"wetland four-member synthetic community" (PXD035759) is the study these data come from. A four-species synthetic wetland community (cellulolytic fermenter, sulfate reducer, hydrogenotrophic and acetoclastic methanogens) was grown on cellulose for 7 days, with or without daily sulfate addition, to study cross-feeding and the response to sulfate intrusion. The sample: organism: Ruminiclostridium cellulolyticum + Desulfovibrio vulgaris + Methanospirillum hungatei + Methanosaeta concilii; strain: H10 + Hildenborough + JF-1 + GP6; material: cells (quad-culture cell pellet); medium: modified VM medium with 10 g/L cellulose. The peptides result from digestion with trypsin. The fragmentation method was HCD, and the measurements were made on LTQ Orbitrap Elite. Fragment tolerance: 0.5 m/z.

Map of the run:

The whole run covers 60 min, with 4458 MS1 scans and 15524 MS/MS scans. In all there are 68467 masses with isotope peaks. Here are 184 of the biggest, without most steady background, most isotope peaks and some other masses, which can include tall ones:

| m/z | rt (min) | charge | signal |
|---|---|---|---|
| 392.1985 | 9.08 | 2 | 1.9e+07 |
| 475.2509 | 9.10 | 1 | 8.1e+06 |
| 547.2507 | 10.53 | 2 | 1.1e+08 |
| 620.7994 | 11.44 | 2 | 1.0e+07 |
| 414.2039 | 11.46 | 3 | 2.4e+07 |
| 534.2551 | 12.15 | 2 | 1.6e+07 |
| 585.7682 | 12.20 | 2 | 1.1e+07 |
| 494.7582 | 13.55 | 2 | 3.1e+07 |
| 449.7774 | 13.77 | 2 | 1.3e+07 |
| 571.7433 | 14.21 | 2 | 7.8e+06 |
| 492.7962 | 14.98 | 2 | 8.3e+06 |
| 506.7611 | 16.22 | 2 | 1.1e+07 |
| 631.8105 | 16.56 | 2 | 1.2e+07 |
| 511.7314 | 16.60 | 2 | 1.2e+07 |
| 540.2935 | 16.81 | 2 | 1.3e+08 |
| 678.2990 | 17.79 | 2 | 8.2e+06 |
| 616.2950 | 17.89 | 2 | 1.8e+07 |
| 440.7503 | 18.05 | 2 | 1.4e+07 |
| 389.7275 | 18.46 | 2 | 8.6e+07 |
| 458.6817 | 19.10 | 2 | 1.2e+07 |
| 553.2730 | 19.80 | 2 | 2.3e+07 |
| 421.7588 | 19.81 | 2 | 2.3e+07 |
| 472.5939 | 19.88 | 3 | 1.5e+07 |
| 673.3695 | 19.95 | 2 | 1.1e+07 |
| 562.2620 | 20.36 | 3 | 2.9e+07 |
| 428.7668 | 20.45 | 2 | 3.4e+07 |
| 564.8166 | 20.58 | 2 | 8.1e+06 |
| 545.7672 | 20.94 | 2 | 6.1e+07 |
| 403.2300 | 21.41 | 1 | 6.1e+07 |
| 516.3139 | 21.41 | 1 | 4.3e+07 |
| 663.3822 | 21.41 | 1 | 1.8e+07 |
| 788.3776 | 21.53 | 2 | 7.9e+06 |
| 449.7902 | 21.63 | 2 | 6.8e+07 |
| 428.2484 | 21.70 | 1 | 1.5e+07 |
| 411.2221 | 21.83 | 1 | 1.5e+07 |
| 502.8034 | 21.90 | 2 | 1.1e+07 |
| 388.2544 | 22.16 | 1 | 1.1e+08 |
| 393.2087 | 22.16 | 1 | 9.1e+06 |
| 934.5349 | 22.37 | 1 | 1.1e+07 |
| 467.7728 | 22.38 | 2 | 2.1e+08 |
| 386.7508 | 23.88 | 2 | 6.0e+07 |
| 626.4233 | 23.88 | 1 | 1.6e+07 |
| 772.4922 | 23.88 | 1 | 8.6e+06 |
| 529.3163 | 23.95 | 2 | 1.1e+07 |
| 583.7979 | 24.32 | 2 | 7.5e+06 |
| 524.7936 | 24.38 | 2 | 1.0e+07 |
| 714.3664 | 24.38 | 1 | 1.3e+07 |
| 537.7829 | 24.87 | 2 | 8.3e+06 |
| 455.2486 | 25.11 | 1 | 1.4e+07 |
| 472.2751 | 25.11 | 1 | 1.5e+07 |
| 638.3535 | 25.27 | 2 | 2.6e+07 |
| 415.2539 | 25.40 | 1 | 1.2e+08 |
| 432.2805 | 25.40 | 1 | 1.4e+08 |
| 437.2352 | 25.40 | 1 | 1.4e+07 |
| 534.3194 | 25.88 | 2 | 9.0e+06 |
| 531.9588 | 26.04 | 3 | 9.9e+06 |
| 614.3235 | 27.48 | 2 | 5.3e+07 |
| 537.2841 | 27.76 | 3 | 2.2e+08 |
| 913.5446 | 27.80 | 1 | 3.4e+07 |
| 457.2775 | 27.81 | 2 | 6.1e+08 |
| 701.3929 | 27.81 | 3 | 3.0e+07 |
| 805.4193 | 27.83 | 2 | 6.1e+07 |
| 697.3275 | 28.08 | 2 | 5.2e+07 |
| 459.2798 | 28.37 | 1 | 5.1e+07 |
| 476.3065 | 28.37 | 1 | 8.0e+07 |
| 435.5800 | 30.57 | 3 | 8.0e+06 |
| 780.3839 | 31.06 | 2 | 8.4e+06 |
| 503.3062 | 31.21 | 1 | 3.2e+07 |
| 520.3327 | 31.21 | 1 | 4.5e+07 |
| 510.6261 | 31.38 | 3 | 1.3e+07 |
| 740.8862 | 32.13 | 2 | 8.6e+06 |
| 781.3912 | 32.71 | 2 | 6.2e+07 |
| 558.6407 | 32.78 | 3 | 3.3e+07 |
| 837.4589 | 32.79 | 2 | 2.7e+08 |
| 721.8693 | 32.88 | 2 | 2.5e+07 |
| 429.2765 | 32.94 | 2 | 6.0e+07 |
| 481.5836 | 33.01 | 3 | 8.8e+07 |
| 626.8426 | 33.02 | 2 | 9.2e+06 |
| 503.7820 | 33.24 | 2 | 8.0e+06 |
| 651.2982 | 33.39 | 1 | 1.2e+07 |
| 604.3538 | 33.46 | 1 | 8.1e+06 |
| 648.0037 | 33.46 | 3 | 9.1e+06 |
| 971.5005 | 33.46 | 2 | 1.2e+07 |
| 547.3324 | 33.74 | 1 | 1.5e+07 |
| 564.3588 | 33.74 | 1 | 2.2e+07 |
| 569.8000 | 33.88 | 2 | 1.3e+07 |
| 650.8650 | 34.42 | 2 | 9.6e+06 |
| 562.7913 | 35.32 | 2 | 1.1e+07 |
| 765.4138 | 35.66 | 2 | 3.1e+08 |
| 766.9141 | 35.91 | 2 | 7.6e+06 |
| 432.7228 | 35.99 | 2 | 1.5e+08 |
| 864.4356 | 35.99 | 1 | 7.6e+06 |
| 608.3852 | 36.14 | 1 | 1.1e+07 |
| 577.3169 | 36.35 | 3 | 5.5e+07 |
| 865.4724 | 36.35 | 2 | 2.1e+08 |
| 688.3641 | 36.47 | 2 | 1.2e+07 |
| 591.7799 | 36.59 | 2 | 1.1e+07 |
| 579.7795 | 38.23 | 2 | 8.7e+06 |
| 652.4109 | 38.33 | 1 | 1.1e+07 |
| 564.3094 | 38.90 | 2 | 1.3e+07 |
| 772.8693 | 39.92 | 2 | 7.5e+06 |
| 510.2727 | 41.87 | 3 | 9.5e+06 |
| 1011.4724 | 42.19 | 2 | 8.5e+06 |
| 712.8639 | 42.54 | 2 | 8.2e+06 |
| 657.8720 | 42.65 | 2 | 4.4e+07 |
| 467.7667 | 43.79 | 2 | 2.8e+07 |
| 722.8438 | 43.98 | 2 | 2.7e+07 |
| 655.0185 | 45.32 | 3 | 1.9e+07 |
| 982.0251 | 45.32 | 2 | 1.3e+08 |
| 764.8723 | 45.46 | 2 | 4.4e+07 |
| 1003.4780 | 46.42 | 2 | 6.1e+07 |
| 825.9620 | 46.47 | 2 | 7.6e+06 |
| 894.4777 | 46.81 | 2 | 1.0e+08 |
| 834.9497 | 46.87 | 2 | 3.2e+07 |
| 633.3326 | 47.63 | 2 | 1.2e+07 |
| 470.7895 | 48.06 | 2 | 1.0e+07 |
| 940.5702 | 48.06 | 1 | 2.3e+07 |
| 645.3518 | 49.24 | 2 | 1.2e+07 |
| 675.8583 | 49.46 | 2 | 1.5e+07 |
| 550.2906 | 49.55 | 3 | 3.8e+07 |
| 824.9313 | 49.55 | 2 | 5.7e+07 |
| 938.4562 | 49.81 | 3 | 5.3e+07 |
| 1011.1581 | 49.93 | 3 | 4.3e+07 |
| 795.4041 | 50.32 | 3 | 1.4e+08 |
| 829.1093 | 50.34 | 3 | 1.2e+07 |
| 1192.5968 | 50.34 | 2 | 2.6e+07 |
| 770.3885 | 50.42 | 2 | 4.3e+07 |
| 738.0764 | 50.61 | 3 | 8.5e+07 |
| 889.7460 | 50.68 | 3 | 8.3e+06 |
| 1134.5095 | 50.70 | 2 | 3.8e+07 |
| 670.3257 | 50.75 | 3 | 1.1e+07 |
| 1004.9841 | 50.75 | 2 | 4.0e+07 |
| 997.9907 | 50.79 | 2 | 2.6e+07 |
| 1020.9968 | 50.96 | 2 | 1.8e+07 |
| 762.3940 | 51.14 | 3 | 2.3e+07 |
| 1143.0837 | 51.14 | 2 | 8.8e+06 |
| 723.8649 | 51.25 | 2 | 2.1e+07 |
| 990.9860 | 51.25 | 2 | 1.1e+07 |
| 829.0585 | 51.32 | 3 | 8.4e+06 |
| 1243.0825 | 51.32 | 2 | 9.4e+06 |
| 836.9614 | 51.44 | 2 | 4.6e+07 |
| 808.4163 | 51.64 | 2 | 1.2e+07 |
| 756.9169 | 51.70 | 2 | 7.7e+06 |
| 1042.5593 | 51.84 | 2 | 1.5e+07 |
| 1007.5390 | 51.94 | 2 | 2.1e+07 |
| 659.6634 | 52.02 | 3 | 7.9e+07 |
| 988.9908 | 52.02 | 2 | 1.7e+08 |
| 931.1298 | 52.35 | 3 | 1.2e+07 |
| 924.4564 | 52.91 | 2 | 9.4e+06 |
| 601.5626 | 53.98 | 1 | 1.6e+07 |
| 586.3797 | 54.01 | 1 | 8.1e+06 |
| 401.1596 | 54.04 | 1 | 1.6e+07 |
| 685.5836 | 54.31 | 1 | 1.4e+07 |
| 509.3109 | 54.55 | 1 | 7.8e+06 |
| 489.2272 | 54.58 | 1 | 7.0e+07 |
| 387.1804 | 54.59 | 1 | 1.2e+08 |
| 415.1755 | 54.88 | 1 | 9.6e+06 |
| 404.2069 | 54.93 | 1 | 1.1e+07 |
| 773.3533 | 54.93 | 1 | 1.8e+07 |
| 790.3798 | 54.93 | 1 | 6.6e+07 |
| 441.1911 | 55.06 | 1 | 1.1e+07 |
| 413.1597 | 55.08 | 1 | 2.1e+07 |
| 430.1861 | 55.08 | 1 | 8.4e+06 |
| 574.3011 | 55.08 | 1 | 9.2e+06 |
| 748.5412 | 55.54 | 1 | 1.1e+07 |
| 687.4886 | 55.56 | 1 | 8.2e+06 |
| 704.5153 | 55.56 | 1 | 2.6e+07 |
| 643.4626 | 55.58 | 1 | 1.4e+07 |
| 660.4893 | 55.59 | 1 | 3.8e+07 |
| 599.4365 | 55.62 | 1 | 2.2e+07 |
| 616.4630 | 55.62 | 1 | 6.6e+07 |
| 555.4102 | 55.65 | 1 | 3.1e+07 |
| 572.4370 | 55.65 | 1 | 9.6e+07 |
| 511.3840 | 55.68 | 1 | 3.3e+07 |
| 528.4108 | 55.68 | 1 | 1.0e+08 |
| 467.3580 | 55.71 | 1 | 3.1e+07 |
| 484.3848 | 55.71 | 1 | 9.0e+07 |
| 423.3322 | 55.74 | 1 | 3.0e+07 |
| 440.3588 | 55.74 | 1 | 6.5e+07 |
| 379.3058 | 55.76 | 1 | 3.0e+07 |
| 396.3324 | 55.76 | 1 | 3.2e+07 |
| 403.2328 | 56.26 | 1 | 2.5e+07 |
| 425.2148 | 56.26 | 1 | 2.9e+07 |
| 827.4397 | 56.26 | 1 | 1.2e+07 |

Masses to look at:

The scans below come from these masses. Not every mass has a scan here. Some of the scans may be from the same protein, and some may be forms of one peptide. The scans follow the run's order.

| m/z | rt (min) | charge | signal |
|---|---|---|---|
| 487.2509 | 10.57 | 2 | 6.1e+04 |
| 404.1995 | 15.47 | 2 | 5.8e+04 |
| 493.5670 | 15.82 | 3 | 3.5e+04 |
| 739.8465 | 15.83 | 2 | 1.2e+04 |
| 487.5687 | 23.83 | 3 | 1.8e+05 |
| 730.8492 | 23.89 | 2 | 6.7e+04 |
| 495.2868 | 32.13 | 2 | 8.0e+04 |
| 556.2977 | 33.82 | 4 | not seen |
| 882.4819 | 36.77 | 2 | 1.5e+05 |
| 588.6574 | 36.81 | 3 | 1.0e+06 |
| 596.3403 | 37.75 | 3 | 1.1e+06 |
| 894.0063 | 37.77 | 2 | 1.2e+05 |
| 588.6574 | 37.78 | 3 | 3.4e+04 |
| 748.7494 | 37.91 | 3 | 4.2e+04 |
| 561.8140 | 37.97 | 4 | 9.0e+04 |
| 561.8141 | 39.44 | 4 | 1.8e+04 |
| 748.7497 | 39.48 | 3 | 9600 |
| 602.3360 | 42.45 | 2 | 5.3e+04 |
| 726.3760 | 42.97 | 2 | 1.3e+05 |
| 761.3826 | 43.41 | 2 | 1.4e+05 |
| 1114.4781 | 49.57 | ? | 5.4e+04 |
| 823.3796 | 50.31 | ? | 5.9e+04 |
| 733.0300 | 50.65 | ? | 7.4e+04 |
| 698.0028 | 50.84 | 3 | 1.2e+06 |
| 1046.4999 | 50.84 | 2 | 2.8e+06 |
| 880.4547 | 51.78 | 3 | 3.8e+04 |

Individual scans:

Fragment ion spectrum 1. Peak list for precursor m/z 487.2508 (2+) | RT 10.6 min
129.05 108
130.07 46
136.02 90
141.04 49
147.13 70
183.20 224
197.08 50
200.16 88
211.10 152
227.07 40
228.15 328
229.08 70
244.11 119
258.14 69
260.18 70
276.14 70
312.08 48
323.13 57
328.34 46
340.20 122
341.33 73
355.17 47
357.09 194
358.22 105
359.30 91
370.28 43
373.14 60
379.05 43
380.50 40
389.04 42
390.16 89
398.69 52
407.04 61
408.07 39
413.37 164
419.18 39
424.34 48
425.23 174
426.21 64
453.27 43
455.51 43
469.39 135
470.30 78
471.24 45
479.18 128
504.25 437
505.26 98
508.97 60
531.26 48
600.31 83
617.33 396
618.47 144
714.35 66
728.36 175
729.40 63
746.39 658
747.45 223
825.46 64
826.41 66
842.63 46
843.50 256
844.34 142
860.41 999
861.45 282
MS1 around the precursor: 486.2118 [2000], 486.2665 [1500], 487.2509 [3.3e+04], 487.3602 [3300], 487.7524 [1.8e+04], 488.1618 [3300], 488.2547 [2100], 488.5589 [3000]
Labelled peaks: 147.13 y(1), 276.14 y(2), 390.16 y(3), 504.25 y(4), 617.33 y(5), 746.39 y(6), 860.41 y(7), 228.15 b(2), 357.09 b(3), 470.30 b(4), 129.05 y(1)-H2O, 258.14 y(2)-H2O, 373.14 y(3)-NH3, 600.31 y(5)-NH3, 728.36 y(6)-H2O, 211.10 b(2)-NH3, 340.20 b(3)-NH3, 453.27 b(4)-NH3, 200.16 a(2), 505.26 y(4) isotope, 618.47 y(5) isotope, 747.45 y(6) isotope, 861.45 y(7) isotope
Top hit: INELNNEK (firm)

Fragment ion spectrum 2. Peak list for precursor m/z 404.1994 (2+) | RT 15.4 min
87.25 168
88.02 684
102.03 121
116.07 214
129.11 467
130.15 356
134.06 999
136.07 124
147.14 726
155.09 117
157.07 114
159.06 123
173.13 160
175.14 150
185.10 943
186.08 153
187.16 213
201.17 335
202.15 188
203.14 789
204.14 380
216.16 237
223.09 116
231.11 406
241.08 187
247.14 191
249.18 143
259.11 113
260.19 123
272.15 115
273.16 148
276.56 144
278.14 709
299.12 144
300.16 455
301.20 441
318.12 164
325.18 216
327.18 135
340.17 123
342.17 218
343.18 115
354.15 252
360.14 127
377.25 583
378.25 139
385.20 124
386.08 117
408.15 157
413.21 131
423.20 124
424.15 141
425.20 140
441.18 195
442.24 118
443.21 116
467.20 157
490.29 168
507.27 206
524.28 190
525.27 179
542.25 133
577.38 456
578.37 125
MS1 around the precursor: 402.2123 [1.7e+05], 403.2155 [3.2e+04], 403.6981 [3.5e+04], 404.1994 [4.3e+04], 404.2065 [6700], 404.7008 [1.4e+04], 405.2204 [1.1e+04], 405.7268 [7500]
Labelled peaks: 147.14 y(1), 278.14 y(2), 377.25 y(3), 490.29 y(4), 577.38 y(5), 231.11 b(2), 318.12 b(3), 129.11 y(1)-H2O, 260.19 y(2)-H2O, 300.16 b(3)-H2O, 413.21 b(4)-H2O, 88.02 a(1), 203.14 a(2), 378.25 y(3) isotope, 578.37 y(5) isotope
Top hit: DDSIVMK (firm)

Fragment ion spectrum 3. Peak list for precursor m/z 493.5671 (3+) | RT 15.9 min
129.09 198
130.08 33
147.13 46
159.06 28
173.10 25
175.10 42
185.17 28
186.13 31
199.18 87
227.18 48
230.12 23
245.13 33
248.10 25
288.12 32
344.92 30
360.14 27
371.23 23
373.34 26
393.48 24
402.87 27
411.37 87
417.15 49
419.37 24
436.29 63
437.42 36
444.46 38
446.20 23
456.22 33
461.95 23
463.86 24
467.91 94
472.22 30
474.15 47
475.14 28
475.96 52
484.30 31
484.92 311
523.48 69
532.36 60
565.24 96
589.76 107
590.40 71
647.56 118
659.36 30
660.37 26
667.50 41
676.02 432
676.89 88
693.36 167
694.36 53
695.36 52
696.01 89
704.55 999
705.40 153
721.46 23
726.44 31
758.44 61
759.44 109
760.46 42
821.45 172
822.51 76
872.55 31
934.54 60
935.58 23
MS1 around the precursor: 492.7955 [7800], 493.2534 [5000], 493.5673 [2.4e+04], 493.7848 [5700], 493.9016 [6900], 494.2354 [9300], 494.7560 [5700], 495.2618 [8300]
Labelled peaks: 175.10 y(1), 436.29 y(3), 565.24 y(4), 693.36 y(5), 821.45 y(6), 411.37 y(6)^2, 934.54 y(7), 467.91 y(7)^2, 532.36 y(8)^2, 589.76 y(9)^2, 647.56 y(10)^2, 676.02 y(11)^2, 704.55 y(12)^2, 129.09 b(2), 186.13 b(3), 694.36 y(5) isotope, 822.51 y(6) isotope, 935.58 y(7) isotope
Top hit: AGGDDEIKQENFR (firm)

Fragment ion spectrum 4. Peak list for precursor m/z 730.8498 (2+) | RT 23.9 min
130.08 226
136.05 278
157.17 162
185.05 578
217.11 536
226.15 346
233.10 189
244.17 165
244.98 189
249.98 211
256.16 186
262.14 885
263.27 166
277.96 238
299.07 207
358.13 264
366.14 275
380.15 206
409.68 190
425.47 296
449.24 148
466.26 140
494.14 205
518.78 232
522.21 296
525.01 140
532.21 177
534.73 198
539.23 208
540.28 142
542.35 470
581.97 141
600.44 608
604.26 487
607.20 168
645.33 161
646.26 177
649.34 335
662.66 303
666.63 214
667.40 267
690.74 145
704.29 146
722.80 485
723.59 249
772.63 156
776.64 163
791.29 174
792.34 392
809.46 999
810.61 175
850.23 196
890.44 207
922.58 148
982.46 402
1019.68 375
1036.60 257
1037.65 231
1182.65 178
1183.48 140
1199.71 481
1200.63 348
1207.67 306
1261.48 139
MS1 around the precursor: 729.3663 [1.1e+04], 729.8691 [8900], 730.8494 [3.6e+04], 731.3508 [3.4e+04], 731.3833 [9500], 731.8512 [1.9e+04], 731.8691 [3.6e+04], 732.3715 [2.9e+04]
Labelled peaks: 532.21 y(4), 646.26 y(5), 809.46 y(6), 922.58 y(7), 1036.60 y(8), 518.78 y(8)^2, 1199.71 y(9), 425.47 b(3), 539.23 b(4), 130.08 y(1)-NH3, 522.21 b(4)-NH3, 244.17 b(2)-H2O or y(2)-H2O, 262.14 y(2) or b(2), 600.44 y(9)^2 or b(9)^2, 1182.65 b(9)-NH3 or y(9)-NH3, 722.80 precursor-NH3^2, 136.05 imm. Y, 810.61 y(6) isotope, 1200.63 y(9) isotope
Top hit: FNYNIYNRNDK (firm)

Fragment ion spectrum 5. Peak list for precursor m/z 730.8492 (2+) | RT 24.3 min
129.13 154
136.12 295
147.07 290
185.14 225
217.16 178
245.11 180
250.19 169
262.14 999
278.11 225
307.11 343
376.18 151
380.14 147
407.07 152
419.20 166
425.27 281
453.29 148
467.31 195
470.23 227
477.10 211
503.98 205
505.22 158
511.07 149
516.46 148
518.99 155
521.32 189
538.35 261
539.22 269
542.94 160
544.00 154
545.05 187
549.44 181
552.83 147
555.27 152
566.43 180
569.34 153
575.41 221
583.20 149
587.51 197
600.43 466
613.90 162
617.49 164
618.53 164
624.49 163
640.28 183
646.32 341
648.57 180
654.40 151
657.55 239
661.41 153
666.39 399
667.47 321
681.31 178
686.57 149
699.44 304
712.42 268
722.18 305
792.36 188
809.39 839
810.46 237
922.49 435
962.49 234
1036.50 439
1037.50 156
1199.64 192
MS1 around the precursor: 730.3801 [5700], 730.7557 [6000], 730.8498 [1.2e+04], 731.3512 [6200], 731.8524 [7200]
The same precursor as scan 4 and at about the same time. Shared peaks include that scan's b(3), b(4), y(5), y(6), y(7), y(8) and y(8)^2.
Labelled peaks: 147.07 y(1), 376.18 y(3), 646.32 y(5), 809.39 y(6), 922.49 y(7), 1036.50 y(8), 518.99 y(8)^2, 657.55 y(10)^2, 425.27 b(3), 539.22 b(4), 129.13 y(1)-H2O, 792.36 y(6)-NH3, 245.11 b(2)-NH3 or y(2)-NH3, 262.14 y(2) or b(2), 600.43 y(9)^2 or b(9)^2, 1199.64 y(9) or b(9), 722.18 precursor-H2O^2, 136.12 imm. Y, 810.46 y(6) isotope, 1037.50 y(8) isotope
Top hit: FNYNIYNRNDK (firm)

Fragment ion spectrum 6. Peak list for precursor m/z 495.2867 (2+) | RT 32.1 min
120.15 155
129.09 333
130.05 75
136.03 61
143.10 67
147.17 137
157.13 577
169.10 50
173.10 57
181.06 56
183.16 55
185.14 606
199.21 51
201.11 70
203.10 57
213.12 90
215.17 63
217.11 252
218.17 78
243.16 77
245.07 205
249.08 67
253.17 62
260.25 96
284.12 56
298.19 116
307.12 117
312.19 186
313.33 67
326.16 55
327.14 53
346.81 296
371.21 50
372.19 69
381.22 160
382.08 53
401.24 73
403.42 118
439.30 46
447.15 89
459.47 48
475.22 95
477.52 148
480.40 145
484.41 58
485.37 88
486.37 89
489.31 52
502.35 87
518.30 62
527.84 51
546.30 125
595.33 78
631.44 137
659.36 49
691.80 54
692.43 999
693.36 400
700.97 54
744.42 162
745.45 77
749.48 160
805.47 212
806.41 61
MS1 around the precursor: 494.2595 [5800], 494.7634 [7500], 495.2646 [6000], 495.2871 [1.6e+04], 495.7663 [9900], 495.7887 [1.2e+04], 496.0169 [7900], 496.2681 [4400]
Labelled peaks: 147.17 y(1), 218.17 y(2), 381.22 y(3), 480.40 y(4), 595.33 y(5), 692.43 y(6), 346.81 y(6)^2, 805.47 y(7), 403.42 y(7)^2, 185.14 b(2), 298.19 b(3), 129.09 y(1)-H2O, 201.11 y(2)-NH3, 157.13 a(2), 744.42 a(7), 486.37 precursor-H2O^2, 136.03 imm. Y, 382.08 y(3) isotope, 693.36 y(6) isotope, 806.41 y(7) isotope
Top hit: ALIPDVYAK (firm)

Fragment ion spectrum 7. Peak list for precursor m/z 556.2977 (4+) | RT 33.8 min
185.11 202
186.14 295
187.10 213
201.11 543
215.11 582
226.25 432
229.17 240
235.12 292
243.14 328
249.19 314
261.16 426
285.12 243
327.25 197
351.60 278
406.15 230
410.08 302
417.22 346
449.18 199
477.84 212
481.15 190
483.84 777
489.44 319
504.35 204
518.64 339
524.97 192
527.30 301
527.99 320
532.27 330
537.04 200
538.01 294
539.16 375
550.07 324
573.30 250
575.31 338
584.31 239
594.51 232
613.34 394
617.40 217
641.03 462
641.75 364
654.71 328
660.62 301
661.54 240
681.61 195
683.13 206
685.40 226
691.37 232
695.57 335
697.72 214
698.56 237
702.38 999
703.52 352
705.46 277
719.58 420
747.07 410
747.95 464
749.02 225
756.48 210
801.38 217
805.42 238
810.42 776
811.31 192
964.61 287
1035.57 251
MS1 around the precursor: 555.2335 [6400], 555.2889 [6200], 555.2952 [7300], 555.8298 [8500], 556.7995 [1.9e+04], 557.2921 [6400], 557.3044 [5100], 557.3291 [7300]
Labelled peaks: 261.16 y(2), 702.38 y(6), 801.38 y(7), 964.61 y(8), 1035.57 y(9), 518.64 y(9)^2, 575.31 y(10)^2, 756.48 y(13)^2, 805.42 y(14)^2, 243.14 b(2), 810.42 b(7), 538.01 b(9)^2, 594.51 b(10)^2, 685.40 y(6)-NH3, 215.11 a(2), 703.52 y(6) isotope, 811.31 b(7) isotope
Top hit: LENEKPVTYLAYVPKTDNK (firm)

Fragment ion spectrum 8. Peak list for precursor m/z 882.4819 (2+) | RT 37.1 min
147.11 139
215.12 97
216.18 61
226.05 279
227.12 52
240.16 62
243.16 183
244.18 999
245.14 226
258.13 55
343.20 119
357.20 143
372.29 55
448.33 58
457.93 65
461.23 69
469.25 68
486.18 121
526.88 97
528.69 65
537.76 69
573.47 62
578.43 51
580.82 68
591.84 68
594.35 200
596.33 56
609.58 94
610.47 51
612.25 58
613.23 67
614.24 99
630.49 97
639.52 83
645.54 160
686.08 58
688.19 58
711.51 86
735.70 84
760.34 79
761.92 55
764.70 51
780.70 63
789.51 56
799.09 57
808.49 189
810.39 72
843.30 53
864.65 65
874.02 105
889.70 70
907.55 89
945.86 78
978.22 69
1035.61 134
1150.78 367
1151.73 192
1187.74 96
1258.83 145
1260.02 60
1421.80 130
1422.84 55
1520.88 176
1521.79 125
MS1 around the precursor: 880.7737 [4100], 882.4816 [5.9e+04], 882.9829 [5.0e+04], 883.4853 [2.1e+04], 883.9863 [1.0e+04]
Against scan 7, this peptide measures about 458.21 Da lighter. Recurring here: scan 7's b(2), b(7) and b(10)^2. Moved by the same mass: that scan's y(6) to 244.18 (y(2) here), y(7) to 343.20 (y(3) here).
Labelled peaks: 147.11 y(1), 244.18 y(2), 343.20 y(3), 1150.78 y(10), 243.16 b(2), 357.20 b(3), 486.18 b(4), 614.24 b(5), 711.51 b(6), 810.39 b(7), 1187.74 b(10), 594.35 b(10)^2, 1258.83 b(11), 1421.80 b(12), 1520.88 b(13), 1035.61 y(9)-H2O, 469.25 b(4)-NH3, 596.33 b(5)-H2O, 215.12 a(2), 226.05 y(2)-H2O or b(2)-NH3, 1151.73 y(10) isotope, 1260.02 b(11) isotope, 1422.84 b(12) isotope
Top hit: LENEKPVTYLAYVPK (firm)

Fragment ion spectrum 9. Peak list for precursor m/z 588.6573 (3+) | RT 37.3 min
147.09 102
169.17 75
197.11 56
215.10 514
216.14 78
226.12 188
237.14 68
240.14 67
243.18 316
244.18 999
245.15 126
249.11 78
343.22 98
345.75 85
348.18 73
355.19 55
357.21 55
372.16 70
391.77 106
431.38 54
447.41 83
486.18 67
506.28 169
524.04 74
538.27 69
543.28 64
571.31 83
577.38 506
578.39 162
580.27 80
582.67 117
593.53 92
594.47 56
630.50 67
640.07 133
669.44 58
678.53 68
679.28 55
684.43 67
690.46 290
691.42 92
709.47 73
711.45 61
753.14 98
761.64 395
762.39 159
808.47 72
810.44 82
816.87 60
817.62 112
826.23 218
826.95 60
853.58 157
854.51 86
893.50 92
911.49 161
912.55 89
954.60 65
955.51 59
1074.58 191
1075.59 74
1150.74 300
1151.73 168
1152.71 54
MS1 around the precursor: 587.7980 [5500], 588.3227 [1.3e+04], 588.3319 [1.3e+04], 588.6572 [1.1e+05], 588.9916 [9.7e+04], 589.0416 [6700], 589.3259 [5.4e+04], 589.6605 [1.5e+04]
The same neutral mass as scan 8, in a different charge state and at about the same time. The peaks in common include scan 8's b(2), b(3), b(4), b(7), y(1), y(2), y(3) and y(10).
Labelled peaks: 147.09 y(1), 244.18 y(2), 343.22 y(3), 506.28 y(4), 577.38 y(5), 690.46 y(6), 345.75 y(6)^2, 853.58 y(7), 954.60 y(8), 1150.74 y(10), 640.07 y(11)^2, 761.64 y(13)^2, 826.23 y(14)^2, 243.18 b(2), 357.21 b(3), 486.18 b(4), 810.44 b(7), 911.49 b(8), 1074.58 b(9), 893.50 b(8)-H2O, 447.41 b(8)-H2O^2, 215.10 a(2), 226.12 y(2)-H2O or b(2)-NH3, 582.67 precursor-H2O^3, 578.39 y(5) isotope, 691.42 y(6) isotope, 854.51 y(7) isotope, 912.55 b(8) isotope, 1075.59 b(9) isotope, 1151.73 y(10) isotope
Top hit: LENEKPVTYLAYVPK (firm)

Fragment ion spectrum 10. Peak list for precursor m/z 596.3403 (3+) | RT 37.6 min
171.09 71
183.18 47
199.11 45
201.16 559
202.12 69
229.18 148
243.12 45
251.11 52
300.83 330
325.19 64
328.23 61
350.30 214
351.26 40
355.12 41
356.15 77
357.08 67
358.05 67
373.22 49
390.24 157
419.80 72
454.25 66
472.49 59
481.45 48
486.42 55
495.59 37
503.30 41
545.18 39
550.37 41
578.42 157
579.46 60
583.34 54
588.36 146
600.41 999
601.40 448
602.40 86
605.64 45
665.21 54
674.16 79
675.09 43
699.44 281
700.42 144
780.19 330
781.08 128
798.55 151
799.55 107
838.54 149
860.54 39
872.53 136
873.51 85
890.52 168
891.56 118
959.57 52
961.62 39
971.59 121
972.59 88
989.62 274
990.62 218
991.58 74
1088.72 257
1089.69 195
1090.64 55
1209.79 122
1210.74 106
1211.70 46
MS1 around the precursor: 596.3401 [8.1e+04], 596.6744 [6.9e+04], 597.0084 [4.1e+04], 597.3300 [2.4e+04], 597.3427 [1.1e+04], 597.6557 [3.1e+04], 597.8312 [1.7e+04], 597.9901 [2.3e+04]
Labelled peaks: 390.24 y(3), 503.30 y(4), 600.41 y(5), 300.83 y(5)^2, 699.44 y(6), 350.30 y(6)^2, 798.55 y(7), 1209.79 y(12), 605.64 y(12)^2, 674.16 y(13)^2, 780.19 y(15)^2, 229.18 b(2), 328.23 b(3), 578.42 b(5), 890.52 b(9), 989.62 b(10), 495.59 b(10)^2, 1088.72 b(11), 373.22 y(3)-NH3, 583.34 y(5)-NH3, 872.53 b(9)-H2O, 971.59 b(10)-H2O, 201.16 a(2), 550.37 a(5), 579.46 b(5) isotope, 601.40 y(5) isotope, 700.42 y(6) isotope, 873.51 b(9)-H2O isotope, 891.56 b(9) isotope, 972.59 b(10)-H2O isotope, 990.62 b(10) isotope, 1089.69 b(11) isotope, 1210.74 y(12) isotope
Top hit: DIVLHPGASVVVPINEK (firm)

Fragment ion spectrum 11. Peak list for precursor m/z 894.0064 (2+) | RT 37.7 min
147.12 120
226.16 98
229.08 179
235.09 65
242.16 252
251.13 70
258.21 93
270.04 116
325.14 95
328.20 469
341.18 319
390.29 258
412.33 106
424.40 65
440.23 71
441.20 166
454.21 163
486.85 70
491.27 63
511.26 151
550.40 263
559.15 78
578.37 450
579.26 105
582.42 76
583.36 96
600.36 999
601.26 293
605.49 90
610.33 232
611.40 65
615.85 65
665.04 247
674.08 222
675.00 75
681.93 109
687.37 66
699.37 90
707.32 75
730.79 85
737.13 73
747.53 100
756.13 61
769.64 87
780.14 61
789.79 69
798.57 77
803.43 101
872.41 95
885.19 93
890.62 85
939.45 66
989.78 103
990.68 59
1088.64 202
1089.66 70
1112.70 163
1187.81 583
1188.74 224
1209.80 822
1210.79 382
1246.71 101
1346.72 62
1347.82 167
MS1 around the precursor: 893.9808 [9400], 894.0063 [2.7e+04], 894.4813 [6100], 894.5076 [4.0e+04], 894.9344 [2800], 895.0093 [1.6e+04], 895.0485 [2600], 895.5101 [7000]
Same neutral mass as scan 10, at another charge and at about the same time. Recurring here: scan 10's y(3), y(5), y(6), y(7), y(12), y(12)^2, y(13)^2 and y(15)^2.
Labelled peaks: 147.12 y(1), 390.29 y(3), 600.36 y(5), 699.37 y(6), 798.57 y(7), 1112.70 y(11), 1209.80 y(12), 605.49 y(12)^2, 1346.72 y(13), 674.08 y(13)^2, 730.79 y(14)^2, 780.14 y(15)^2, 229.08 b(2), 328.20 b(3), 441.20 b(4), 578.37 b(5), 803.43 b(8), 890.62 b(9), 1088.64 b(11), 1187.81 b(12), 258.21 y(2)-H2O, 582.42 y(5)-H2O, 583.36 y(5)-NH3, 665.04 y(13)-H2O^2, 872.41 b(9)-H2O, 550.40 a(5), 885.19 precursor-H2O^2, 579.26 b(5) isotope, 601.26 y(5) isotope, 1089.66 b(11) isotope, 1188.74 b(12) isotope, 1210.79 y(12) isotope
Top hit: DIVLHPGASVVVPINEK (firm)

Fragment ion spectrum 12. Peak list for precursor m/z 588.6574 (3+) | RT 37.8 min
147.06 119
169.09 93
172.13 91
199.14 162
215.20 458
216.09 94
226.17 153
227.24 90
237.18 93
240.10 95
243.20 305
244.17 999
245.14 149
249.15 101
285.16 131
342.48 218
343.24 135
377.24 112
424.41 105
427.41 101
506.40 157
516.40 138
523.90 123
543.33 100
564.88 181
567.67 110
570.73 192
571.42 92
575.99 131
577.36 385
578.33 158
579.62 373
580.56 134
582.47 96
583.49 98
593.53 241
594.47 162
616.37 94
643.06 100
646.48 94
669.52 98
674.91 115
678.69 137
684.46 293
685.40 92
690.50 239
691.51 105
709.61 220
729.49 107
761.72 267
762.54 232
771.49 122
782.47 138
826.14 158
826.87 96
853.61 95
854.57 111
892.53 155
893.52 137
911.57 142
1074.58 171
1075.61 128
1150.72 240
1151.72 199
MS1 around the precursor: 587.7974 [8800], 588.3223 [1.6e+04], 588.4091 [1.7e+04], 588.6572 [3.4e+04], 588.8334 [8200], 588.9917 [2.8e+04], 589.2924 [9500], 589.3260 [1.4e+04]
Same precursor as scan 9 and at about the same time. Recurring here: that scan's y(2), y(4), y(5), y(6), y(7), y(10), y(13)^2 and y(14)^2.
Labelled peaks: 147.06 y(1), 244.17 y(2), 506.40 y(4), 577.36 y(5), 690.50 y(6), 853.61 y(7), 427.41 y(7)^2, 1150.72 y(10), 575.99 y(10)^2, 761.72 y(13)^2, 826.14 y(14)^2, 243.20 b(2), 911.57 b(8), 1074.58 b(9), 215.20 a(2), 226.17 y(2)-H2O or b(2)-NH3, 578.33 y(5) isotope, 691.51 y(6) isotope, 1075.61 b(9) isotope, 1151.72 y(10) isotope
Top hit: LENEKPVTYLAYVPK (firm)

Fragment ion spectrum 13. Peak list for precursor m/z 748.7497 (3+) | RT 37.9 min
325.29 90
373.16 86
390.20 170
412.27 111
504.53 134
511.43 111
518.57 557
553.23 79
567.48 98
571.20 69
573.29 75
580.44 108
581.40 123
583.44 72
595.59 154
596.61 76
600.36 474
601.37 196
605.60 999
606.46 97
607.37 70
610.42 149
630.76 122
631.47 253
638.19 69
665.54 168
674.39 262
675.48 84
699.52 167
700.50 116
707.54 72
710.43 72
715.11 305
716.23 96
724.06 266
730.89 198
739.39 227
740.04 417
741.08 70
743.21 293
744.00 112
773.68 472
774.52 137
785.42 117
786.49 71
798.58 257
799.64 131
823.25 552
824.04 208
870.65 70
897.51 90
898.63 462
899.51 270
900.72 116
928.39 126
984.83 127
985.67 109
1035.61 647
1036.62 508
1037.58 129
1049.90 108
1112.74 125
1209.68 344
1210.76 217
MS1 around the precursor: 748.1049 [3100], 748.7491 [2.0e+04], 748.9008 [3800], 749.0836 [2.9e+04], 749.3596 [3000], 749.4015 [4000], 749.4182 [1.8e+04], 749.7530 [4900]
Compared with scan 10, the neutral mass is about 457.23 Da heavier. Recurring here: that scan's y(3), y(5), y(6), y(7), y(12) and y(12)^2. Moved by the same mass, divided by the ion's charge: that scan's b(3) to 785.42 (b(7) here), b(5) to 1035.61 (b(9) here), b(10)^2 to 724.06 (b(14)^2 here).
Labelled peaks: 390.20 y(3), 600.36 y(5), 699.52 y(6), 798.58 y(7), 897.51 y(8), 1112.74 y(11), 1209.68 y(12), 605.60 y(12)^2, 573.29 b(5), 785.42 b(7), 898.63 b(8), 1035.61 b(9), 518.57 b(9)^2, 595.59 b(11)^2, 630.76 b(12)^2, 724.06 b(14)^2, 773.68 b(15)^2, 823.25 b(16)^2, 928.39 b(18)^2, 583.44 y(5)-NH3, 715.11 b(14)-H2O^2, 870.65 a(8), 601.37 y(5) isotope, 786.49 b(7) isotope, 799.64 y(7) isotope, 899.51 b(8) isotope, 1036.62 b(9) isotope, 1210.76 y(12) isotope
Top hit: EATRDIVLHPGASVVVPINEK (firm)

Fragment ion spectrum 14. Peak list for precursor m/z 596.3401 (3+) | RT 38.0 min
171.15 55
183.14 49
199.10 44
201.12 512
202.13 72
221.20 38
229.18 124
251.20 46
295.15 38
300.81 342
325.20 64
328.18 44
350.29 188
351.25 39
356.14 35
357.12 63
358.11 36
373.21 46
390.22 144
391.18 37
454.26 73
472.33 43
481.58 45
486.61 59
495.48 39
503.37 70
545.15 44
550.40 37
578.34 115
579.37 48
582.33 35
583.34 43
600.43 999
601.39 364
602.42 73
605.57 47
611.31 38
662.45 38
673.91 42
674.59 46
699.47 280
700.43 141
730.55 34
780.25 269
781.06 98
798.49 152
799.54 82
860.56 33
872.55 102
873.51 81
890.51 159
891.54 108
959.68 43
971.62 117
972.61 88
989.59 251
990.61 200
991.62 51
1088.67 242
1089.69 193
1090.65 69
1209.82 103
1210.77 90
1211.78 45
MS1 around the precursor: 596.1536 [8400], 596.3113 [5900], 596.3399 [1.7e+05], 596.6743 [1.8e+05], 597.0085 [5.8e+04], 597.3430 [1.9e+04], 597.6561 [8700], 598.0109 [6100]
Same neutral mass as scan 11, at another charge and at about the same time. The peaks in common include that scan's y(5), y(6), y(7), y(12), y(12)^2, y(13)^2, y(14)^2 and y(15)^2.
Labelled peaks: 390.22 y(3), 503.37 y(4), 600.43 y(5), 300.81 y(5)^2, 699.47 y(6), 350.29 y(6)^2, 798.49 y(7), 1209.82 y(12), 605.57 y(12)^2, 673.91 y(13)^2, 730.55 y(14)^2, 780.25 y(15)^2, 229.18 b(2), 328.18 b(3), 578.34 b(5), 890.51 b(9), 989.59 b(10), 495.48 b(10)^2, 1088.67 b(11), 373.21 y(3)-NH3, 582.33 y(5)-H2O, 583.34 y(5)-NH3, 872.55 b(9)-H2O, 971.62 b(10)-H2O, 201.12 a(2), 550.40 a(5), 391.18 y(3) isotope, 579.37 b(5) isotope, 601.39 y(5) isotope, 700.43 y(6) isotope, 799.54 y(7) isotope, 891.54 b(9) isotope, 972.61 b(10)-H2O isotope, 990.61 b(10) isotope, 1089.69 b(11) isotope, 1210.77 y(12) isotope
Top hit: DIVLHPGASVVVPINEK (firm)

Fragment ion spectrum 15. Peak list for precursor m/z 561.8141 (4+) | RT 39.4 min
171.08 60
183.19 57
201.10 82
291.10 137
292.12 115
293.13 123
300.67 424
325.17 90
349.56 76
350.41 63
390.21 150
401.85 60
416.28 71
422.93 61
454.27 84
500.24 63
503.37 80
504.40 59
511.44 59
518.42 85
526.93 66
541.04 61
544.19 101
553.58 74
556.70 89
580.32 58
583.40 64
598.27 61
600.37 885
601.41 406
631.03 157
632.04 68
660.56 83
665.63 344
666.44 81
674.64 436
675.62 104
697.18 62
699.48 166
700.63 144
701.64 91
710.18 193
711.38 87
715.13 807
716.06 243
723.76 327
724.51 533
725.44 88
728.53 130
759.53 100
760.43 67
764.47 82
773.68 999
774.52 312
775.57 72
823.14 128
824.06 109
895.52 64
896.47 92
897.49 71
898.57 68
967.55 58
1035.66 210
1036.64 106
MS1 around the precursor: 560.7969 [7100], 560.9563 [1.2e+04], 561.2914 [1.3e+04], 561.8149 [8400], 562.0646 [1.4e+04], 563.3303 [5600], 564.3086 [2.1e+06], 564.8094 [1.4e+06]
Same neutral mass as scan 13, at another charge, but 2 min later. Shared peaks include that scan's b(9)^2, b(12)^2, b(14)^2, b(15)^2, b(16)^2, y(3), y(5) and y(6).
Labelled peaks: 390.21 y(3), 503.37 y(4), 600.37 y(5), 300.67 y(5)^2, 699.48 y(6), 201.10 b(2), 1035.66 b(9), 518.42 b(9)^2, 631.03 b(12)^2, 674.64 b(13)^2, 723.76 b(14)^2, 773.68 b(15)^2, 823.14 b(16)^2, 583.40 y(5)-NH3, 967.55 y(9)-NH3, 183.19 b(2)-H2O, 715.13 b(14)-H2O^2, 764.47 b(15)-H2O^2, 601.41 y(5) isotope, 1036.64 b(9) isotope
Top hit: EATRDIVLHPGASVVVPINEK (firm)

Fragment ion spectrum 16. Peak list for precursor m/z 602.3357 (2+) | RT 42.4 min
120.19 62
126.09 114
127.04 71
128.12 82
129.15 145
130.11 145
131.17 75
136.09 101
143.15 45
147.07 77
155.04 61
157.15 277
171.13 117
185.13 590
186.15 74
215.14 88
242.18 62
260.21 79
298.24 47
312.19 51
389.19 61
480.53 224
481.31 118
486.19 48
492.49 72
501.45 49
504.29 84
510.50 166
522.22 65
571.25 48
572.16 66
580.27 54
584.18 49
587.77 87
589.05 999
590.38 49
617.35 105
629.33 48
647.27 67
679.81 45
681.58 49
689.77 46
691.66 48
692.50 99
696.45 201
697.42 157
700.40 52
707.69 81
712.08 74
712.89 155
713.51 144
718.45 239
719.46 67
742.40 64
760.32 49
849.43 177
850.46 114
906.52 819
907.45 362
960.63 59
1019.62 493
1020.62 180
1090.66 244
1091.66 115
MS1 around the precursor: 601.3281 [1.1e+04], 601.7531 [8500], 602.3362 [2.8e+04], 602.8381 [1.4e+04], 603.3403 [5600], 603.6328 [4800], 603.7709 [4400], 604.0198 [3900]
Labelled peaks: 147.07 y(1), 260.21 y(2), 389.19 y(3), 504.29 y(4), 617.35 y(5), 718.45 y(6), 849.43 y(7), 906.52 y(8), 1019.62 y(9), 510.50 y(9)^2, 1090.66 y(10), 185.13 b(2), 298.24 b(3), 129.15 y(1)-H2O, 130.11 y(1)-NH3, 242.18 y(2)-H2O, 157.15 a(2), 719.46 y(6) isotope, 850.46 y(7) isotope, 907.45 y(8) isotope, 1020.62 y(9) isotope, 1091.66 y(10) isotope
Top hit: IAIGMTLDEIK (firm)

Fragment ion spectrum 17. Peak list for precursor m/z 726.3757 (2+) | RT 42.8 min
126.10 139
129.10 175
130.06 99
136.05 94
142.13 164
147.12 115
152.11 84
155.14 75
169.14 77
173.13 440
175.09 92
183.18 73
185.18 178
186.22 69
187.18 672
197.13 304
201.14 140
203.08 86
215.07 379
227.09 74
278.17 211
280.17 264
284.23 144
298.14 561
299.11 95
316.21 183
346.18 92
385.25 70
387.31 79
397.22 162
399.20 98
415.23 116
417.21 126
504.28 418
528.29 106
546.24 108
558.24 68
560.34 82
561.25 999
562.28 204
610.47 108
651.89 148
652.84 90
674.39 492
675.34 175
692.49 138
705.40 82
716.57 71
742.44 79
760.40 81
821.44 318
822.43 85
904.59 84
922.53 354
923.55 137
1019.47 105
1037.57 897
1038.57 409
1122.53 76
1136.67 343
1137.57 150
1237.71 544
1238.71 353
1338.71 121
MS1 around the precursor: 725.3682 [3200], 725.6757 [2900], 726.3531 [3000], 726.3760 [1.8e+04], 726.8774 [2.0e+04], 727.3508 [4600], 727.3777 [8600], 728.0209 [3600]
Labelled peaks: 147.12 y(1), 278.17 y(2), 504.28 y(4), 561.25 y(5), 674.39 y(6), 821.44 y(7), 922.53 y(8), 1037.57 y(9), 1136.67 y(10), 1237.71 y(11), 1338.71 y(12), 215.07 b(2), 316.21 b(3), 415.23 b(4), 129.10 y(1)-H2O, 904.59 y(8)-H2O, 1019.47 y(9)-H2O, 610.47 y(11)-H2O^2, 197.13 b(2)-H2O, 298.14 b(3)-H2O, 397.22 b(4)-H2O, 760.40 b(7)-H2O, 187.18 a(2), 387.31 a(4), 562.28 y(5) isotope, 675.34 y(6) isotope, 822.43 y(7) isotope, 923.55 y(8) isotope, 1038.57 y(9) isotope, 1137.57 y(10) isotope, 1238.71 y(11) isotope
Top hit: LTTVDTFLGPEMK (firm)

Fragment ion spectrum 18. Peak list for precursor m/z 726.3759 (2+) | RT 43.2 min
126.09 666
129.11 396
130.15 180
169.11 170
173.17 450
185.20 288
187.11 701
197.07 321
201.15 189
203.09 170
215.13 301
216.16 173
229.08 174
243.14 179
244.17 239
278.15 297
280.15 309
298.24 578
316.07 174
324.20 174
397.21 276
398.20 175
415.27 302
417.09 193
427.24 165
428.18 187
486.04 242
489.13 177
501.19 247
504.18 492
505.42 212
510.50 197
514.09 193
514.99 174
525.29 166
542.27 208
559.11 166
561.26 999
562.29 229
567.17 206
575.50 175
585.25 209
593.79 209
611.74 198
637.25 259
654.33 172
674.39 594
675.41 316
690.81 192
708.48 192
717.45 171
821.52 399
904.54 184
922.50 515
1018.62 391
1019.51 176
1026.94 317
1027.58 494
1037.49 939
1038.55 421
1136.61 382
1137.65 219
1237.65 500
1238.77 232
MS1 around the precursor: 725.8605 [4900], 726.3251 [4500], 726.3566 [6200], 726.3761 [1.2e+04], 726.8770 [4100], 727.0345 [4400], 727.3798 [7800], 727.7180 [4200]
Same precursor as scan 17 and at about the same time. The peaks in common include scan 17's y(4), y(5), y(6), y(7), y(8), y(9), y(10) and y(11).
Labelled peaks: 278.15 y(2), 504.18 y(4), 561.26 y(5), 674.39 y(6), 821.52 y(7), 922.50 y(8), 1037.49 y(9), 1136.61 y(10), 1237.65 y(11), 215.13 b(2), 316.07 b(3), 415.27 b(4), 129.11 y(1)-H2O, 197.07 b(2)-H2O, 298.24 b(3)-H2O, 397.21 b(4)-H2O, 1027.58 b(10)-H2O, 187.11 a(2), 717.45 precursor-H2O^2, 562.29 y(5) isotope, 675.41 y(6) isotope, 1038.55 y(9) isotope, 1137.65 y(10) isotope, 1238.77 y(11) isotope
Top hit: LTTVDTFLGPEMK (firm)

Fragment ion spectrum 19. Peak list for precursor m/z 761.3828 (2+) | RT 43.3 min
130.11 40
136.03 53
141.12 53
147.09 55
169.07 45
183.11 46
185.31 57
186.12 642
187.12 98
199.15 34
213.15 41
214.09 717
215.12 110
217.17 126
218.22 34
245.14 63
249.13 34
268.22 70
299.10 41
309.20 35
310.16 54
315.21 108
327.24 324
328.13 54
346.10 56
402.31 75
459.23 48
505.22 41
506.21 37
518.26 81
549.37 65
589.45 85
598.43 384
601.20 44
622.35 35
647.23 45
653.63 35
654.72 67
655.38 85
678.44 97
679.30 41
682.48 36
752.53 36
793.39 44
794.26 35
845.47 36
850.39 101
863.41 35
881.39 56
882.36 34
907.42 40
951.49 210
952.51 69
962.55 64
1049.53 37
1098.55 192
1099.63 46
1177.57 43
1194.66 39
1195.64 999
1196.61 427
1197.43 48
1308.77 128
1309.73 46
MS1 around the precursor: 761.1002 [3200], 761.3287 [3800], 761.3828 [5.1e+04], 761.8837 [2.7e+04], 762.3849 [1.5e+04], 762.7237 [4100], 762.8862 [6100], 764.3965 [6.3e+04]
Labelled peaks: 147.09 y(1), 218.22 y(2), 315.21 y(3), 402.31 y(4), 549.37 y(5), 678.44 y(6), 793.39 y(7), 850.39 y(8), 951.49 y(9), 1098.55 y(10), 1195.64 y(11), 598.43 y(11)^2, 1308.77 y(12), 214.09 b(2), 327.24 b(3), 130.11 y(1)-NH3, 1177.57 y(11)-H2O, 589.45 y(11)-H2O^2, 309.20 b(3)-H2O, 310.16 b(3)-NH3, 655.38 b(6)-NH3, 186.12 a(2), 752.53 precursor-H2O^2, 679.30 y(6) isotope, 952.51 y(9) isotope, 1099.63 y(10) isotope, 1196.61 y(11) isotope, 1309.73 y(12) isotope
Top hit: NVLPFTGDEFSPAK (firm)

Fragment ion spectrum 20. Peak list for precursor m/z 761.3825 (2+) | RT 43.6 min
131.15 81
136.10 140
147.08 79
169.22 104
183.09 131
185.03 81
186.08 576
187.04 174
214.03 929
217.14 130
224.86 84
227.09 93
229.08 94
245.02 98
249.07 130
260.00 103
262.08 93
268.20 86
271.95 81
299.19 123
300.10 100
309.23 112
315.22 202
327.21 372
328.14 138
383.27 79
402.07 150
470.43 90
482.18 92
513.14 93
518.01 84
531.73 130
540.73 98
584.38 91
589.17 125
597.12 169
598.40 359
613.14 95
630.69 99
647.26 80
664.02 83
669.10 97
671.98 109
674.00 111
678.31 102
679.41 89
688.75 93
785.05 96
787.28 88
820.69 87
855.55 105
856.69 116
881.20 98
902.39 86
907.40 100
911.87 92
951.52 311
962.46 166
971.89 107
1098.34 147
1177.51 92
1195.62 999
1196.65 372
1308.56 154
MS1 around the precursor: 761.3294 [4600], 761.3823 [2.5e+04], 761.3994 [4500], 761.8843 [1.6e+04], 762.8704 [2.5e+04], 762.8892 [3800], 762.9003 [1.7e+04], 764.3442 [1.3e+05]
The same precursor as scan 19 and at about the same time. The peaks in common include that scan's y(3), y(4), y(6), y(9), y(10), y(11), y(11)^2 and y(12).
Labelled peaks: 147.08 y(1), 315.22 y(3), 402.07 y(4), 678.31 y(6), 951.52 y(9), 1098.34 y(10), 1195.62 y(11), 598.40 y(11)^2, 1308.56 y(12), 214.03 b(2), 327.21 b(3), 1177.51 y(11)-H2O, 309.23 b(3)-H2O, 186.08 a(2), 299.19 a(3), 1196.65 y(11) isotope
Top hit: NVLPFTGDEFSPAK (firm)

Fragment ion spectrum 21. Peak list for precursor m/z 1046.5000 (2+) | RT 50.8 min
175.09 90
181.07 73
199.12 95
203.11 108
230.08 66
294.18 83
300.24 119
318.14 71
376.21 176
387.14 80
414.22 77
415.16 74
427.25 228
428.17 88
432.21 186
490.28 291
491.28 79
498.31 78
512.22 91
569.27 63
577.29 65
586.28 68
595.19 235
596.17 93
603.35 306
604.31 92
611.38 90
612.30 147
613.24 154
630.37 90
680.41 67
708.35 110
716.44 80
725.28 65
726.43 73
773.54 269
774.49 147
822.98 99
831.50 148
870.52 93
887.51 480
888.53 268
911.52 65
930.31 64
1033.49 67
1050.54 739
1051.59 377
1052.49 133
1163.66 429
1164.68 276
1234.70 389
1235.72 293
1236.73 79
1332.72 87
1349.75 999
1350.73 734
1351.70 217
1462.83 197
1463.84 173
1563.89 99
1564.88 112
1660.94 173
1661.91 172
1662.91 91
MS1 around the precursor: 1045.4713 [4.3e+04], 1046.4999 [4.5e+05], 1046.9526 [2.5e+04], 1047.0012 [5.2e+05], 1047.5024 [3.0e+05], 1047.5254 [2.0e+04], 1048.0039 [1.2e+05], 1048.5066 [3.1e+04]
Labelled peaks: 376.21 y(3), 490.28 y(4), 603.35 y(5), 716.44 y(6), 773.54 y(7), 887.51 y(8), 1050.54 y(9), 1163.66 y(10), 1234.70 y(11), 1349.75 y(12), 1462.83 y(13), 1563.89 y(14), 1660.94 y(15), 203.11 b(2), 318.14 b(3), 432.21 b(4), 630.37 b(6), 586.28 y(5)-NH3, 870.52 y(8)-NH3, 1033.49 y(9)-NH3, 1332.72 y(12)-NH3, 300.24 b(3)-H2O, 414.22 b(4)-H2O, 512.22 b(5)-NH3, 612.30 b(6)-H2O, 613.24 b(6)-NH3, 725.28 b(7)-H2O, 726.43 b(7)-NH3, 911.52 b(9)-H2O, 175.09 a(2) or y(1), 491.28 y(4) isotope, 604.31 y(5) isotope, 774.49 y(7) isotope, 888.53 y(8) isotope, 1051.59 y(9) isotope, 1164.68 y(10) isotope, 1235.72 y(11) isotope, 1350.73 y(12) isotope, 1463.84 y(13) isotope, 1564.88 y(14) isotope, 1661.91 y(15) isotope
Top hit: SDDNPTIDALYNGILNSNR (firm)

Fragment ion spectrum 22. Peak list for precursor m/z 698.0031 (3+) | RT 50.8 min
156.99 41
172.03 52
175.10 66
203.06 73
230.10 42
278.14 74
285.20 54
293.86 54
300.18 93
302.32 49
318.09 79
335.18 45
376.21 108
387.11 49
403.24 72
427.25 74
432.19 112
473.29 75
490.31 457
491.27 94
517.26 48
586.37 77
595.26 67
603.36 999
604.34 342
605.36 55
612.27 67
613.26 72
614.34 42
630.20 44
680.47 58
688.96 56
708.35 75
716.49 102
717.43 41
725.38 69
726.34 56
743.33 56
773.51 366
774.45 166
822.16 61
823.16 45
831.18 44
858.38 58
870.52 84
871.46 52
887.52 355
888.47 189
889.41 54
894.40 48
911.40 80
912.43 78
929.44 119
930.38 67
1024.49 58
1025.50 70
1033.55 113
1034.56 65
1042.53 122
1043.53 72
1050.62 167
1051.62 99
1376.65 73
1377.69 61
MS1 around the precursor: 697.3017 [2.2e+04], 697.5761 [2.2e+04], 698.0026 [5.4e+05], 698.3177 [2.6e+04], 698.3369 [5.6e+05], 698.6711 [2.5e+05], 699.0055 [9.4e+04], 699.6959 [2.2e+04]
Same neutral mass as scan 21, in a different charge state and at about the same time. Recurring here: scan 21's b(6), y(3), y(4), y(5), y(6), y(7), y(8) and y(9).
Labelled peaks: 376.21 y(3), 490.31 y(4), 603.36 y(5), 302.32 y(5)^2, 716.49 y(6), 773.51 y(7), 887.52 y(8), 1050.62 y(9), 831.18 y(15)^2, 203.06 b(2), 318.09 b(3), 432.19 b(4), 630.20 b(6), 743.33 b(7), 858.38 b(8), 929.44 b(9), 1042.53 b(10), 1376.65 b(13), 688.96 b(13)^2, 473.29 y(4)-NH3, 586.37 y(5)-NH3, 870.52 y(8)-NH3, 1033.55 y(9)-NH3, 300.18 b(3)-H2O, 612.27 b(6)-H2O, 613.26 b(6)-NH3, 725.38 b(7)-H2O, 911.40 b(9)-H2O, 1024.49 b(10)-H2O, 1025.50 b(10)-NH3, 491.27 y(4) isotope, 604.34 y(5) isotope, 717.43 y(6) isotope, 774.45 y(7) isotope, 871.46 y(8)-NH3 isotope, 888.47 y(8) isotope, 930.38 b(9) isotope, 1034.56 y(9)-NH3 isotope, 1043.53 b(10) isotope, 1051.62 y(9) isotope, 1377.69 b(13) isotope
Top hit: SDDNPTIDALYNGILNSNR (firm)

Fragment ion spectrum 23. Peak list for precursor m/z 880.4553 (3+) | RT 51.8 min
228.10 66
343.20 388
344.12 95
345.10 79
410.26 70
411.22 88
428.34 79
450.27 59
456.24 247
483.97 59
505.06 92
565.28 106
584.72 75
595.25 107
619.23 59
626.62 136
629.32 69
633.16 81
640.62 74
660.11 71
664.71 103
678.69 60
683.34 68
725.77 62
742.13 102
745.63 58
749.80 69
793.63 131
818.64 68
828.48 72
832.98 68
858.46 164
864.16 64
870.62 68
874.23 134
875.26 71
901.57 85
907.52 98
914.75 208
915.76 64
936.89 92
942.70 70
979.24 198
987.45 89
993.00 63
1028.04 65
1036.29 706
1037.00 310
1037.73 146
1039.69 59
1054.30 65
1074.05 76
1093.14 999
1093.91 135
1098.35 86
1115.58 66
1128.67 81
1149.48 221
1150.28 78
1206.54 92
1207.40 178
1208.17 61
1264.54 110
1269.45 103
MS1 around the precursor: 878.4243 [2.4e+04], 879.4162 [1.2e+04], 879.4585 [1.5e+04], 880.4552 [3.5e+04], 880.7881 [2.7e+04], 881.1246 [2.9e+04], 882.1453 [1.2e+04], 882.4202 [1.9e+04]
Labelled peaks: 505.06 y(5), 633.16 y(6), 1128.67 y(10), 629.32 y(11)^2, 749.80 y(13)^2, 793.63 y(14)^2, 914.75 y(16)^2, 979.24 y(17)^2, 1036.29 y(18)^2, 1149.48 y(20)^2, 1206.54 y(21)^2, 228.10 b(2), 343.20 b(3), 456.24 b(4), 683.34 b(6), 1054.30 b(9), 1269.45 b(11), 907.52 b(8)-H2O
Top hit: INDIINELESQLEPLREQSEAAK (firm)

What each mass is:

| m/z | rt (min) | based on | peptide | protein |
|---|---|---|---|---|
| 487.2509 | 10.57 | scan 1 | INELNNEK | smc |
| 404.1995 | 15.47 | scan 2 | DDSIVMK | S-layer domain protein (B8I3V0) |
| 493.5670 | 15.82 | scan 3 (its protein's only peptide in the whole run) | AGGDDEIKQENFR | Metal dependent phosphohydrolase (B8I732) (rests on one peptide) |
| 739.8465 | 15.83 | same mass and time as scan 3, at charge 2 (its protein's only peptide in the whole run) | AGGDDEIKQENFR | Metal dependent phosphohydrolase (B8I732) (rests on one peptide) |
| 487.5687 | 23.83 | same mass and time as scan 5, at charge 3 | FNYNIYNRNDK | Propeptide PepSY amd peptidase M4 (B8I195) |
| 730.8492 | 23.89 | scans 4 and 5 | FNYNIYNRNDK | Propeptide PepSY amd peptidase M4 (B8I195) |
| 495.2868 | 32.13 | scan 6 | ALIPDVYAK | Propeptide PepSY amd peptidase M4 (B8I195) |
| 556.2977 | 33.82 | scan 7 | LENEKPVTYLAYVPKTDNK | Propeptide PepSY amd peptidase M4 (B8I195) |
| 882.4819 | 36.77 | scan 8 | LENEKPVTYLAYVPK | Propeptide PepSY amd peptidase M4 (B8I195) |
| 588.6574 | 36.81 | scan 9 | LENEKPVTYLAYVPK | Propeptide PepSY amd peptidase M4 (B8I195) |
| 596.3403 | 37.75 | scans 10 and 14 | DIVLHPGASVVVPINEK | NUDIX hydrolase (B8I2W1) |
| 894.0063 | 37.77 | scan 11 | DIVLHPGASVVVPINEK | NUDIX hydrolase (B8I2W1) |
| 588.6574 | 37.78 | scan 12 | LENEKPVTYLAYVPK | Propeptide PepSY amd peptidase M4 (B8I195) |
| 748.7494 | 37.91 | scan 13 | EATRDIVLHPGASVVVPINEK | NUDIX hydrolase (B8I2W1) |
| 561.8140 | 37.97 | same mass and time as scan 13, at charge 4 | EATRDIVLHPGASVVVPINEK | NUDIX hydrolase (B8I2W1) |
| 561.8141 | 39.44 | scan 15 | EATRDIVLHPGASVVVPINEK | NUDIX hydrolase (B8I2W1) |
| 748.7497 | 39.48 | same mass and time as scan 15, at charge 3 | EATRDIVLHPGASVVVPINEK | NUDIX hydrolase (B8I2W1) |
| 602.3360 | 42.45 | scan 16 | IAIGMTLDEIK | carB |
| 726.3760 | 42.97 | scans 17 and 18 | LTTVDTFLGPEMK | carB |
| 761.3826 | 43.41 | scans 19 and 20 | NVLPFTGDEFSPAK | S-layer domain protein (B8I3V0) |
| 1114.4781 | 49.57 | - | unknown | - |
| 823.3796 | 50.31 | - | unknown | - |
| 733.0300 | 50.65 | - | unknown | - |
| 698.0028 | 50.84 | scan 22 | SDDNPTIDALYNGILNSNR | Hydrogenase, Fe-only (B8I4Y6) |
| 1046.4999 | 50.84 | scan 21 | SDDNPTIDALYNGILNSNR | Hydrogenase, Fe-only (B8I4Y6) |
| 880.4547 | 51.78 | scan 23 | INDIINELESQLEPLREQSEAAK | smc |

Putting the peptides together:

- Scans 1 and 23: 2 peptides of Chromosome partition protein Smc (smc, B8I7R8). These scans cover residues 191-213 and 458-465 of its 1190 residues.
- Scans 2, 19 and 20: 2 peptides of S-layer domain protein (Ccel_0039, B8I3V0). These scans cover residues 52-65 and 230-236 of its 337 residues.
- Scans 4, 5, 6, 7, 8, 9 and 12: 4 peptides of Propeptide PepSY amd peptidase M4 (Ccel_1339, B8I195). These scans cover residues 54-64, 219-237 and 396-404 of its 718 residues.
- Scans 10, 11, 13, 14 and 15: 2 peptides of NUDIX hydrolase (Ccel_1753, B8I2W1). These scans cover residues 33-53 of its 180 residues.
- Scans 16, 17 and 18: 2 peptides of Carbamoyl phosphate synthase large chain (carB, B8I8A8). These scans cover residues 325-335 and 898-910 of its 1070 residues.